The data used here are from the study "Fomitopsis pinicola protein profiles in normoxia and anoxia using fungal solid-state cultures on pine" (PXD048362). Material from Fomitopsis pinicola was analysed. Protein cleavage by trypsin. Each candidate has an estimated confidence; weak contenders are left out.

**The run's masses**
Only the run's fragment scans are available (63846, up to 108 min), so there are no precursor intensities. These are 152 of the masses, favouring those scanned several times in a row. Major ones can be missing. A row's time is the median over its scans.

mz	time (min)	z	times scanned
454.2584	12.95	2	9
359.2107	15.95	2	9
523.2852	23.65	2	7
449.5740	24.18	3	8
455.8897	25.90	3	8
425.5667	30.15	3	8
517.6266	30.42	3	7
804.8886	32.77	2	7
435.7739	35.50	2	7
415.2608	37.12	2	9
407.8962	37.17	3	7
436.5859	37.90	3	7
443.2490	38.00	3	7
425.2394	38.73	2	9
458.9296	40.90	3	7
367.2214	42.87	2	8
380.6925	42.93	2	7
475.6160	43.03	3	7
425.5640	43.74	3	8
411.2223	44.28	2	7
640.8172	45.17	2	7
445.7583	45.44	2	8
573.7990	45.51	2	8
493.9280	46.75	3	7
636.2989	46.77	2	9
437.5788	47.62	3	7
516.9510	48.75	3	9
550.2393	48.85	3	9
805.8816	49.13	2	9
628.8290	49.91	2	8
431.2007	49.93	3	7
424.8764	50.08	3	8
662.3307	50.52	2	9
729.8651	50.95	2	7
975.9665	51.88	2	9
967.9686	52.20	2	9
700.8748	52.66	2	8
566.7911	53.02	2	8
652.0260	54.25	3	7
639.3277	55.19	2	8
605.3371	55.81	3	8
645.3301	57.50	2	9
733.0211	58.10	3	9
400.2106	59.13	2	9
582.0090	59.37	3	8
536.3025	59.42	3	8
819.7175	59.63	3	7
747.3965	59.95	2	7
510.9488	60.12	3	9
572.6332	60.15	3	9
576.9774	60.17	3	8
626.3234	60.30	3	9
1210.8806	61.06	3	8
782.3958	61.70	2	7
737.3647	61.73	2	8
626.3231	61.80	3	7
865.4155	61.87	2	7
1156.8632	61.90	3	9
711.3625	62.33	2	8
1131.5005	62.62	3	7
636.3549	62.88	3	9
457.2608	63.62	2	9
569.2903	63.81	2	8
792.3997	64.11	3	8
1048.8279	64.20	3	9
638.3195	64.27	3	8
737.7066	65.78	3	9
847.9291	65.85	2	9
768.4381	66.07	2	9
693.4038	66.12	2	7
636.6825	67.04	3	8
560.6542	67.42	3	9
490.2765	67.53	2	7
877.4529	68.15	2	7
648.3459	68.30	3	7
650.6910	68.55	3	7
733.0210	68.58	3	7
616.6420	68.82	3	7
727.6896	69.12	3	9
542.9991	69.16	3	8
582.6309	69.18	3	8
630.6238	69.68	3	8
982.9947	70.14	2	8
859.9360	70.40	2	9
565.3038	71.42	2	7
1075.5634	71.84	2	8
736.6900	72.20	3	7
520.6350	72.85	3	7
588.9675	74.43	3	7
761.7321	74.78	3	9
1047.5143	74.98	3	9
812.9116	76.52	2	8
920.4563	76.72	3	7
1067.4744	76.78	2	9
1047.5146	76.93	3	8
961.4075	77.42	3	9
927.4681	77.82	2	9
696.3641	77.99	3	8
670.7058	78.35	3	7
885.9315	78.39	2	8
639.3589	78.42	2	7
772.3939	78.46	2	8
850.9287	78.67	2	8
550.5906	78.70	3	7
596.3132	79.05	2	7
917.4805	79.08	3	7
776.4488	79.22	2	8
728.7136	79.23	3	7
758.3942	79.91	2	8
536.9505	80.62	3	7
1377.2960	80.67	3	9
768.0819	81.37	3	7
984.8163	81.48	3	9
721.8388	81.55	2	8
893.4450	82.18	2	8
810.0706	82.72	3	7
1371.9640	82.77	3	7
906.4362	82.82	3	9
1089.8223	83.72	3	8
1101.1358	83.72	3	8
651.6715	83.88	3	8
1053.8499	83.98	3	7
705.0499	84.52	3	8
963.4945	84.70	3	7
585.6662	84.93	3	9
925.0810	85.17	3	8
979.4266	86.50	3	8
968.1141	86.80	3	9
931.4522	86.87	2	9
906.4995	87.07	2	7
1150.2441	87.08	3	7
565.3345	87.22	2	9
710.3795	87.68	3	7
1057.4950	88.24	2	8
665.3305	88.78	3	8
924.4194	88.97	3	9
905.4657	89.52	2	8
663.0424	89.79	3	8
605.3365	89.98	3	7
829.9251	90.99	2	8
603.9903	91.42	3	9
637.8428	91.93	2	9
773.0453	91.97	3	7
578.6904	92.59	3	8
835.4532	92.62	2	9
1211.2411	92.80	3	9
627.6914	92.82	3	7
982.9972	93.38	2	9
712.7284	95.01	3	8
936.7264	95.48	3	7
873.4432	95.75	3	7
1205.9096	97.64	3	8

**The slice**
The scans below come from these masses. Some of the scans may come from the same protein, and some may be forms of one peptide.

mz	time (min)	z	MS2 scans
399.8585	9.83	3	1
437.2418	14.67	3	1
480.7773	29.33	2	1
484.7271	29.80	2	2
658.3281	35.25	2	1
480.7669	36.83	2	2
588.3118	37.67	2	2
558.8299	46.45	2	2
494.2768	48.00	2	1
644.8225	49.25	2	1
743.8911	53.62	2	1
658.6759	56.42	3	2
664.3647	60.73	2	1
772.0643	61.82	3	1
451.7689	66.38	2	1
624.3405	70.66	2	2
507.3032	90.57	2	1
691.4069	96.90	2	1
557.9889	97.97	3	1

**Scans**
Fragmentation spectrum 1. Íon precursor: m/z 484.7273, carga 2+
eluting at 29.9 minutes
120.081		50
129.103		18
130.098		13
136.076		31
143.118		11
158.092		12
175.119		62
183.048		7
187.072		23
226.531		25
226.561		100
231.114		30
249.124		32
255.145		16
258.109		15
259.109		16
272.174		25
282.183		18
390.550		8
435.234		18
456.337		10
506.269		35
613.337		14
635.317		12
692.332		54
Marked peaks: 175.119 -> y1+ +R, 272.174 -> y2+ +P, 435.234 -> y3+ +Y, 506.269 -> y4+ +A, 635.317 -> y5+ +E, 692.332 -> y6+ +G, 158.092 -> y1-NH3+, 255.145 -> y2-NH3+, 259.109 -> b2-H2O+, 249.124 -> a2+, 187.072 -> int. GE, 258.109 -> int. GEA, 120.081 -> immonium F, 136.076 -> immonium Y
Proposed peptide: EFGEAYPR [secure, 99%]
Source protein: very-long-chain enoyl-CoA reductase (FOMPIDRAFT_1021388, S8G5Y4, Fomitopsis schrenkii)

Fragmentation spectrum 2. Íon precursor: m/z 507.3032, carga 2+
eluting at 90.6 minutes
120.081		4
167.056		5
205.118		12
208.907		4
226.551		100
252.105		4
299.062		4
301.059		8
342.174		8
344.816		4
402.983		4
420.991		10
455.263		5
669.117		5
Marked peaks: 205.118 -> y2+ +SV, 342.174 -> b3+ +LNN, 455.263 -> b4+ +L
Proposed peptide: LNNLLQLSV [probable, 90%]
Source protein: ATP synthase subunit 5, mitochondrial (FOMPIDRAFT_71519, S8E511, Fomitopsis schrenkii)

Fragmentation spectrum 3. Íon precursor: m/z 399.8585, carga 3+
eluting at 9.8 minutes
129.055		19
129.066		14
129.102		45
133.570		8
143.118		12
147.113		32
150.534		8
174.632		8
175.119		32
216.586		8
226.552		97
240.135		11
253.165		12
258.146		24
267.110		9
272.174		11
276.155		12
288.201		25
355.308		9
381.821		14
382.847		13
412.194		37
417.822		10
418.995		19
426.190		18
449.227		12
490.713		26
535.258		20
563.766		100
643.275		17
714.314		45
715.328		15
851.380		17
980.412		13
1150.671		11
Marked peaks: 147.113 -> y1+ +K, 276.155 -> y2+ +E, 449.227 -> y7++, 535.258 -> y9++ +GD, 563.766 -> y10++ +G, 129.066 -> b2+ +AG, 714.314 -> b7+, 129.102 -> y1-H2O+, 258.146 -> y2-H2O+
Proposed peptide: AGGDRQEAHEK [secure, 98%]
Source protein: Adenylosuccinate lyase (FOMPIDRAFT_1124769, S8E3B3, Fomitopsis schrenkii)

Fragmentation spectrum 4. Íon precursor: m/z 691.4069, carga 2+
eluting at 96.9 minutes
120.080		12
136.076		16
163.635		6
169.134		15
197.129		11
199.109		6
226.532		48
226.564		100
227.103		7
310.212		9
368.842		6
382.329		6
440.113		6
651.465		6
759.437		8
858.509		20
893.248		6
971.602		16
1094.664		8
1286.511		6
Marked peaks: none made
Proposed peptide: no reliable match

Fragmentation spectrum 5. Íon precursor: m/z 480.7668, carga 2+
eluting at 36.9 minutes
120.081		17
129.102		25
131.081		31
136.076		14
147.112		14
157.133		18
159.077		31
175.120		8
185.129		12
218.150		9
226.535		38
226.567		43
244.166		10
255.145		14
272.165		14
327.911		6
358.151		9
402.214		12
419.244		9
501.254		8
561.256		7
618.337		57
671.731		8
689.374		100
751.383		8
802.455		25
Marked peaks: 175.120 -> y1+ +R, 419.244 -> y3+ +FP, 618.337 -> y5+ +AQ, 802.455 -> y7+ +IA, 159.077 -> b2+ +SA, 272.165 -> b3+ +I, 689.374 -> b7+, 255.145 -> y2-NH3+, 402.214 -> y3-NH3+, 131.081 -> a2+, 244.166 -> a3+, 157.133 -> int. AI-CO, 185.129 -> int. AI, 120.081 -> immonium F
Proposed peptide: SAIAAQFPR [secure, 99%]
Source protein: very-long-chain enoyl-CoA reductase (FOMPIDRAFT_1021388, S8G5Y4, Fomitopsis schrenkii)

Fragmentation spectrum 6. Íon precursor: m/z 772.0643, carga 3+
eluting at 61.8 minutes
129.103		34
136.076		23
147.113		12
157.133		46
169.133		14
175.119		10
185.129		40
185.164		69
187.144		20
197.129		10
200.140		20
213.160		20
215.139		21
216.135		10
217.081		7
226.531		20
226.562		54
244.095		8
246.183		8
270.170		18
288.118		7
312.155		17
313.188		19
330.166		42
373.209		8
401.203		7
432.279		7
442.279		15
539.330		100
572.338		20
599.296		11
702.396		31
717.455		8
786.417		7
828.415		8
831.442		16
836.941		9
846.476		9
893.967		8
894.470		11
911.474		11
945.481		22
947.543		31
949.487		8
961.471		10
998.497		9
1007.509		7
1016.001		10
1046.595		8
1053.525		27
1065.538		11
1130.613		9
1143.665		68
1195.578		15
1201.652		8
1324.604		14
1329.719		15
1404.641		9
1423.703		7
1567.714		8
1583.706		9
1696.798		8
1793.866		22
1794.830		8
Marked peaks: 147.113 -> y1+ +K, 246.183 -> y2+ +V, 1130.613 -> y11+, 1201.652 -> y12+ +A, 786.417 -> y15++ +LQE, 836.941 -> y16++ +T, 893.967 -> y17++ +N, 1016.001 -> y19++ +DE, 1065.538 -> y20++ +V, 185.129 -> b2+ +AL, 129.103 -> y1-H2O+, 828.415 -> y8-H2O+, 949.487 -> y18-H2O++, 157.133 -> a2+, 894.470 -> y17++ 13C
Proposed peptide: ALVDENTLQEAGVKDGDELAVK [probable, 90%]
Source protein: very-long-chain enoyl-CoA reductase (FOMPIDRAFT_1021388, S8G5Y4, Fomitopsis schrenkii)
Probably co-isolated: ITDAPVTETAIATLK (2+), giving 215.139 -> b2+, 330.166 -> b3+, 401.203 -> b4+, 717.455 -> y7+, 947.543 -> y9+, 1143.665 -> y11+

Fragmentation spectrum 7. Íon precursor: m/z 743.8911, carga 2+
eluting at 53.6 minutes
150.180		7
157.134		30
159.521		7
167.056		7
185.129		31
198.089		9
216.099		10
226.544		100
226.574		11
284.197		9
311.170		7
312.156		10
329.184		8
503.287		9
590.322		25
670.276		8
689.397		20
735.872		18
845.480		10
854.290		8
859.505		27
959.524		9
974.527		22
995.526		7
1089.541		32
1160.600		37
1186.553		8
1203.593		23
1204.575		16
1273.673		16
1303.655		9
Marked peaks: 503.287 -> y5+, 845.480 -> y8+ +TLQ, 959.524 -> y9+ +N, 1203.593 -> y11+ +DE, 185.129 -> b2+ +AL, 284.197 -> b3+ +V, 157.134 -> a2+
Proposed peptide: ALVDENTLQEAGVK [probable, 90%]
Source protein: very-long-chain enoyl-CoA reductase (FOMPIDRAFT_1021388, S8G5Y4, Fomitopsis schrenkii)
Probably co-isolated: QSIADDGLVSQSLR (2+), giving 216.099 -> b2+, 329.184 -> b3+, 689.397 -> y6+, 859.505 -> y8+, 974.527 -> y9+, 1160.600 -> y11+

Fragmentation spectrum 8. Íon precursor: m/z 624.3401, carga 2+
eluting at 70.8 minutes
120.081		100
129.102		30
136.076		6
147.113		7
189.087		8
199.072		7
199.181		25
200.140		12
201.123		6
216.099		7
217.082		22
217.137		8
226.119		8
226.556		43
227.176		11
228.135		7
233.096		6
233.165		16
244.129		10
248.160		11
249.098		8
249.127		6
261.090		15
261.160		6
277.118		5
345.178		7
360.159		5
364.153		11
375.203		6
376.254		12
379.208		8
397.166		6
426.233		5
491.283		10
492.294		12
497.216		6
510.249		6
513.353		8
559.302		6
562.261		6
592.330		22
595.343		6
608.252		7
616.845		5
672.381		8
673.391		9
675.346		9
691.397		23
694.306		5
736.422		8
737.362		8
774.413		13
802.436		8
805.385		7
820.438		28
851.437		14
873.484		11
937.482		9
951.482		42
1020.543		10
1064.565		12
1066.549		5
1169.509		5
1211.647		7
Marked peaks: 562.261 -> y5+, 675.346 -> y6+ +L, 774.413 -> y7+ +V, 873.484 -> y8+ +V, 1020.543 -> y9+ +F, 228.135 -> b2+ +NL, 375.203 -> b3+ +F, 200.140 -> a2+, 120.081 -> immonium F
Proposed peptide: NLFVVLSENGR [secure, 99%]
Source protein: ATP synthase subunit 5, mitochondrial (FOMPIDRAFT_71519, S8E511, Fomitopsis schrenkii)

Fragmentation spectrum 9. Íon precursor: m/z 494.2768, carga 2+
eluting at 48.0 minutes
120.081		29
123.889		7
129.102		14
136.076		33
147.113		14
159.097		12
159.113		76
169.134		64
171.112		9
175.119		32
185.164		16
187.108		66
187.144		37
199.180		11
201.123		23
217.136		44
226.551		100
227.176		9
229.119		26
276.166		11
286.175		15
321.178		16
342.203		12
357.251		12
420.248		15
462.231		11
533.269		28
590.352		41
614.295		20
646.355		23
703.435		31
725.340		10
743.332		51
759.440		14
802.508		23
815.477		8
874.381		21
Marked peaks: 175.119 -> y1+ +R, 276.166 -> y2+ +T, 462.231 -> y4+ +GE, 533.269 -> y5+ +A, 646.355 -> y6+ +I, 759.440 -> y7+ +L, 229.119 -> b2+ +DL, 342.203 -> b3+ +L, 201.123 -> a2+
Proposed peptide: DLLIAGETR [secure, 99%]
Source protein: AAA+ ATPase domain-containing protein (FOMPIDRAFT_1021144, S8G797, Fomitopsis schrenkii)
Probably co-isolated: SVVLGIVSSK (2+), giving 147.113 -> y1+, 187.108 -> b2+, 286.175 -> b3+, 321.178 -> y3+, 420.248 -> y4+, 590.352 -> y6+, 703.435 -> y7+, 802.508 -> y8+

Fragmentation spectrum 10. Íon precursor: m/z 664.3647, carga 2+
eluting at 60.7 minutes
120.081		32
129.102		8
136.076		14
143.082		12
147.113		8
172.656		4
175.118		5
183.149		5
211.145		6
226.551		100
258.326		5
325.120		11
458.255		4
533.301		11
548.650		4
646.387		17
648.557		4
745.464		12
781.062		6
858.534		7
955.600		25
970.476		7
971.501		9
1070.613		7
Marked peaks: 175.118 -> y1+ +R, 533.301 -> y5+, 646.387 -> y6+ +L, 745.464 -> y7+ +V, 858.534 -> y8+ +L, 955.600 -> y9+ +P, 1070.613 -> y10+ +D, 143.082 -> b2+ +AA
Proposed peptide: AADDPLVLSTVAR [secure, 99%]
Source protein: PRP1 splicing factor N-terminal domain-containing protein (FOMPIDRAFT_1155763, S8EQ28, Fomitopsis schrenkii)

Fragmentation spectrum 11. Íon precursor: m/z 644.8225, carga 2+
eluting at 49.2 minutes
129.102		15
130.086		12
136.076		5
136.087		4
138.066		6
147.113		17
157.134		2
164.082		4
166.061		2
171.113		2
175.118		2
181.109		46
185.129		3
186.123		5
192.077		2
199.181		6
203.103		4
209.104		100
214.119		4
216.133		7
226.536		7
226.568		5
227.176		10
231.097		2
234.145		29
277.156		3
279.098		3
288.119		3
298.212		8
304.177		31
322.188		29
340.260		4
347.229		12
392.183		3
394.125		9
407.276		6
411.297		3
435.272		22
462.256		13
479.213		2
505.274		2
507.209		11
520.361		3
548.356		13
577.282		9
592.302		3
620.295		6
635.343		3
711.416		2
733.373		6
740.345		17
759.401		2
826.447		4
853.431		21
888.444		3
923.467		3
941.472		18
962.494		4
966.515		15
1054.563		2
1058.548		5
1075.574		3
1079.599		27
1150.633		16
Marked peaks: 175.118 -> y1+ +R, 759.401 -> y6+, 888.444 -> y7+ +E, 1058.548 -> y9+ +GL, 231.097 -> b2+ +TE, 288.119 -> b3+ +G, 203.103 -> a2+
Proposed peptide: TEGLENDLIER [probable, 90%]
Source protein: Adenylosuccinate lyase (FOMPIDRAFT_1124769, S8E3B3, Fomitopsis schrenkii)
Probably co-isolated: HALIIYDDLSK (2+), giving 147.113 -> y1+, 209.104 -> b2+, 234.145 -> y2+, 322.188 -> b3+, 347.229 -> y3+, 435.272 -> b4+, 462.256 -> y4+, 548.356 -> b5+, 577.282 -> y5+, 711.416 -> b6+, 740.345 -> y6+, 826.447 -> b7+, 853.431 -> y7+, 941.472 -> b8+, 966.515 -> y8+, 1054.563 -> b9+, 1079.599 -> y9+, 1150.633 -> y10+

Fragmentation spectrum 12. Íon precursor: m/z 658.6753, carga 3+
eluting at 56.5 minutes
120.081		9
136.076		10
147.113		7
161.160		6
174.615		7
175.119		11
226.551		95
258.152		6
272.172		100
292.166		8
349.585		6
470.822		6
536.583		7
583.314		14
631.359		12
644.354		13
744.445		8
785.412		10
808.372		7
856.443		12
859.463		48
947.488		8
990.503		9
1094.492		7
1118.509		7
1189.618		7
Marked peaks: 175.119 -> y1+ +R, 272.172 -> y2+ +P, 583.314 -> y5+ +PVD, 292.166 -> y5++, 785.412 -> y7+ +TT, 856.443 -> y8+ +A, 258.152 -> b2+ +TR, 631.359 -> b5+ +PIY, 744.445 -> b6+ +L, 859.463 -> b7+ +D, 990.503 -> b8+ +M, 1189.618 -> b10+ +QA, 136.076 -> immonium Y
Proposed peptide: TRPIYLDMQATTPVDPR [secure, 99%]
Source protein: cysteine desulfurase (FOMPIDRAFT_1024412, S8E6L1, Fomitopsis schrenkii)

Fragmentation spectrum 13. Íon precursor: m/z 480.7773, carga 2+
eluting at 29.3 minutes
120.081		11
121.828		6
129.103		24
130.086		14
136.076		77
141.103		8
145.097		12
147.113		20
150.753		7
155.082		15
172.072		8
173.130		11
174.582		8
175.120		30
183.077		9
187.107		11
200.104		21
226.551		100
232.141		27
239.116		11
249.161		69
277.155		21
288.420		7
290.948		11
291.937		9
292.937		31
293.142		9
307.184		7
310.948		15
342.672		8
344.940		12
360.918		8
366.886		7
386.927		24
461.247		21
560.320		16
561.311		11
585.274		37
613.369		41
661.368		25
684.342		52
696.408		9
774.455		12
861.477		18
Marked peaks: 175.120 -> y1+ +R, 232.141 -> y2+ +G, 461.247 -> y5+ +TAG, 560.320 -> y6+ +V, 661.368 -> y7+ +T, 774.455 -> y8+ +L, 861.477 -> y9+ +S, 187.107 -> b2+ +VS
Proposed peptide: VSLTVTAGGR [secure, 99%]
Source protein: very-long-chain enoyl-CoA reductase (FOMPIDRAFT_1021388, S8G5Y4, Fomitopsis schrenkii)

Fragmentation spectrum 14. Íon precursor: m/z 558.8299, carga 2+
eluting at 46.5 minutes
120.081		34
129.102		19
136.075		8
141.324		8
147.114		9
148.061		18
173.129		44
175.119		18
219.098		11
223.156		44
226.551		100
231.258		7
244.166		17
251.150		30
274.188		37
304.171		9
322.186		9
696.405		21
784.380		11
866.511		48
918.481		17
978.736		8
Marked peaks: 175.119 -> y1+ +R, 274.188 -> y2+ +V, 696.405 -> y6+, 866.511 -> y8+ +AV, 251.150 -> b2+ +HI, 322.186 -> b3+ +A, 223.156 -> a2+
Proposed peptide: HIAVPLPDVR [secure, 99%]
Source protein: AAA+ ATPase domain-containing protein (FOMPIDRAFT_1021144, S8G797, Fomitopsis schrenkii)

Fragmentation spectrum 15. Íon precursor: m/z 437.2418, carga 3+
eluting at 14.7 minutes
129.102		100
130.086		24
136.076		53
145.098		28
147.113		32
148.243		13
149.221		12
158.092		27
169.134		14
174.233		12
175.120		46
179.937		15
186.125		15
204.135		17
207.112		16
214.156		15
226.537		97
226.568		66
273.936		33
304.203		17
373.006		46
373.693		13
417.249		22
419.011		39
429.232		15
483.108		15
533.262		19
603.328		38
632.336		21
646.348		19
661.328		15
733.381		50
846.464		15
Marked peaks: 175.120 -> y1+ +R, 646.348 -> y5+, 733.381 -> y6+ +S, 846.464 -> y7+ +I, 158.092 -> y1-NH3+, 136.076 -> immonium Y
Proposed peptide: KTAYISDEVKR [probable, 90%]
Source protein: AAA+ ATPase domain-containing protein (FOMPIDRAFT_1021144, S8G797, Fomitopsis schrenkii)

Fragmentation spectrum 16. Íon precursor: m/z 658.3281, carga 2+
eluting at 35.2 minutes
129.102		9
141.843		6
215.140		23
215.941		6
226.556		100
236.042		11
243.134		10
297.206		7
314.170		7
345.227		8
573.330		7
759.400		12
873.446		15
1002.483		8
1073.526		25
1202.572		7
Marked peaks: 345.227 -> y3+ +VAR, 573.330 -> y5+ +LD, 759.400 -> y7+ +GE, 873.446 -> y8+ +N, 1002.483 -> y9+ +E, 1073.526 -> y10+ +A, 1202.572 -> y11+ +E, 243.134 -> b2+ +IE, 314.170 -> b3+ +A, 215.140 -> a2+
Proposed peptide: IEAENGELDVAR [secure, 99%]
Source protein: PRP1 splicing factor N-terminal domain-containing protein (FOMPIDRAFT_1155763, S8EQ28, Fomitopsis schrenkii)

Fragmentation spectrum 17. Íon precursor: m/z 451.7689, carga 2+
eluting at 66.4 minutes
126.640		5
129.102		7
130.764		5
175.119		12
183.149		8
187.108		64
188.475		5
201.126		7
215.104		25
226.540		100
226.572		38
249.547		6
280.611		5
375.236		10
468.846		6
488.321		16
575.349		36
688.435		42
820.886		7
Marked peaks: 175.119 -> y1+ +R, 375.236 -> y3+ +VT, 488.321 -> y4+ +L, 575.349 -> y5+ +S, 688.435 -> y6+ +L, 215.104 -> b2+ +DV, 187.108 -> a2+, 201.126 -> int. LS
Proposed peptide: DVLSLVTR [secure, 99%]
Source protein: HCP-like protein (FOMPIDRAFT_1042199, S8E1V3, Fomitopsis schrenkii)

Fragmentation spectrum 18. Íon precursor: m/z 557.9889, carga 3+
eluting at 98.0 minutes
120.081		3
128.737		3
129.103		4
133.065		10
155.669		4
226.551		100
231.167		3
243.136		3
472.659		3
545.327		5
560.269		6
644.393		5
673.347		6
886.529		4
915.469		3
Marked peaks: 545.327 -> y5+, 644.393 -> y6+ +V, 886.529 -> y8+ +EL, 560.269 -> b5+, 673.347 -> b6+ +I, 915.469 -> b8+ +LE, 129.103 -> y1-H2O+
Proposed peptide: KSTNEILELVVDALK [probable, 90%]
Source protein: PRP1 splicing factor N-terminal domain-containing protein (FOMPIDRAFT_1155763, S8EQ28, Fomitopsis schrenkii)

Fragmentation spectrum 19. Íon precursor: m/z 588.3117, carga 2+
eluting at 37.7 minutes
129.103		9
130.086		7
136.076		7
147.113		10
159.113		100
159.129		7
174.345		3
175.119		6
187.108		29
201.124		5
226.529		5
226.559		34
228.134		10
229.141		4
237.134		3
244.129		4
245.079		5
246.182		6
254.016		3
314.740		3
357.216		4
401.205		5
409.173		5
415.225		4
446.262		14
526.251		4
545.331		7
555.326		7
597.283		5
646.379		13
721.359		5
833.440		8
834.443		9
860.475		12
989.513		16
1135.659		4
Marked peaks: 147.113 -> y1+ +K, 246.182 -> y2+ +V, 446.262 -> y4+ +AE, 545.331 -> y5+ +V, 646.379 -> y6+ +T, 860.475 -> y8+ +DV, 989.513 -> y9+ +E, 187.108 -> b2+ +SV, 129.103 -> y1-H2O+, 130.086 -> y1-NH3+, 357.216 -> y3-H2O+, 159.113 -> a2+, 201.124 -> int. VT, 245.079 -> int. ED, 401.205 -> int. TVAE
Proposed peptide: SVEDVTVAEVK [secure, 99%]
Source protein: very-long-chain enoyl-CoA reductase (FOMPIDRAFT_1021388, S8G5Y4, Fomitopsis schrenkii)

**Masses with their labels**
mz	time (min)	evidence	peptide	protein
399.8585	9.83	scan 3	AGGDRQEAHEK	Adenylosuccinate lyase (S8E3B3)
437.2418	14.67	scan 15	KTAYISDEVKR	AAA+ ATPase domain-containing protein (S8G797)
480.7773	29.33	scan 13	VSLTVTAGGR	very-long-chain enoyl-CoA reductase (S8G5Y4)
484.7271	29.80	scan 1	EFGEAYPR	very-long-chain enoyl-CoA reductase (S8G5Y4)
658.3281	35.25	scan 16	IEAENGELDVAR	PRP1 splicing factor N-terminal domain-containing protein (S8EQ28)
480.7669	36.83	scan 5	SAIAAQFPR	very-long-chain enoyl-CoA reductase (S8G5Y4)
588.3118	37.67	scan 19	SVEDVTVAEVK	very-long-chain enoyl-CoA reductase (S8G5Y4)
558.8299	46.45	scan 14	HIAVPLPDVR	AAA+ ATPase domain-containing protein (S8G797)
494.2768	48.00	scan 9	DLLIAGETR	AAA+ ATPase domain-containing protein (S8G797)
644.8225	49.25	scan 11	TEGLENDLIER	Adenylosuccinate lyase (S8E3B3)
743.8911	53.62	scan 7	ALVDENTLQEAGVK	very-long-chain enoyl-CoA reductase (S8G5Y4)
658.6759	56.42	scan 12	TRPIYLDMQATTPVDPR	cysteine desulfurase (S8E6L1)
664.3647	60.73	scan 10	AADDPLVLSTVAR	PRP1 splicing factor N-terminal domain-containing protein (S8EQ28)
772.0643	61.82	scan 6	ALVDENTLQEAGVKDGDELAVK	very-long-chain enoyl-CoA reductase (S8G5Y4)
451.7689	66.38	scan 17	DVLSLVTR	HCP-like protein (S8E1V3)
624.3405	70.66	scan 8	NLFVVLSENGR	ATP synthase subunit 5, mitochondrial (S8E511)
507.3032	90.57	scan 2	LNNLLQLSV	ATP synthase subunit 5, mitochondrial (S8E511)
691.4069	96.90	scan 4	unlabelled	-
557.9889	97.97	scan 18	KSTNEILELVVDALK	PRP1 splicing factor N-terminal domain-containing protein (S8EQ28)

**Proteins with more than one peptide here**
- Scans 1, 5, 6, 7, 13 and 19: 6 peptides of very-long-chain enoyl-CoA reductase (FOMPIDRAFT_1021388, S8G5Y4, Fomitopsis schrenkii). These scans cover residues 2-11, 27-46, 62-83 and 295-302 of its 312 residues.
- Scans 2 and 8: 2 peptides of ATP synthase subunit 5, mitochondrial (FOMPIDRAFT_71519, S8E511, Fomitopsis schrenkii). These scans cover residues 102-112 and 202-210 of its 210 residues.
- Scans 3 and 11: 2 peptides of Adenylosuccinate lyase (FOMPIDRAFT_1124769, S8E3B3, Fomitopsis schrenkii). These scans cover residues 404-414 and 428-438 of its 500 residues.
- Scans 9, 14 and 15: 3 peptides of AAA+ ATPase domain-containing protein (FOMPIDRAFT_1021144, S8G797, Fomitopsis schrenkii). These scans cover residues 486-495, 569-579 and 708-716 of its 777 residues.
- Scans 10, 16 and 18: 3 peptides of PRP1 splicing factor N-terminal domain-containing protein (FOMPIDRAFT_1155763, S8EQ28, Fomitopsis schrenkii). These scans cover residues 635-646, 821-833 and 908-922 of its 922 residues.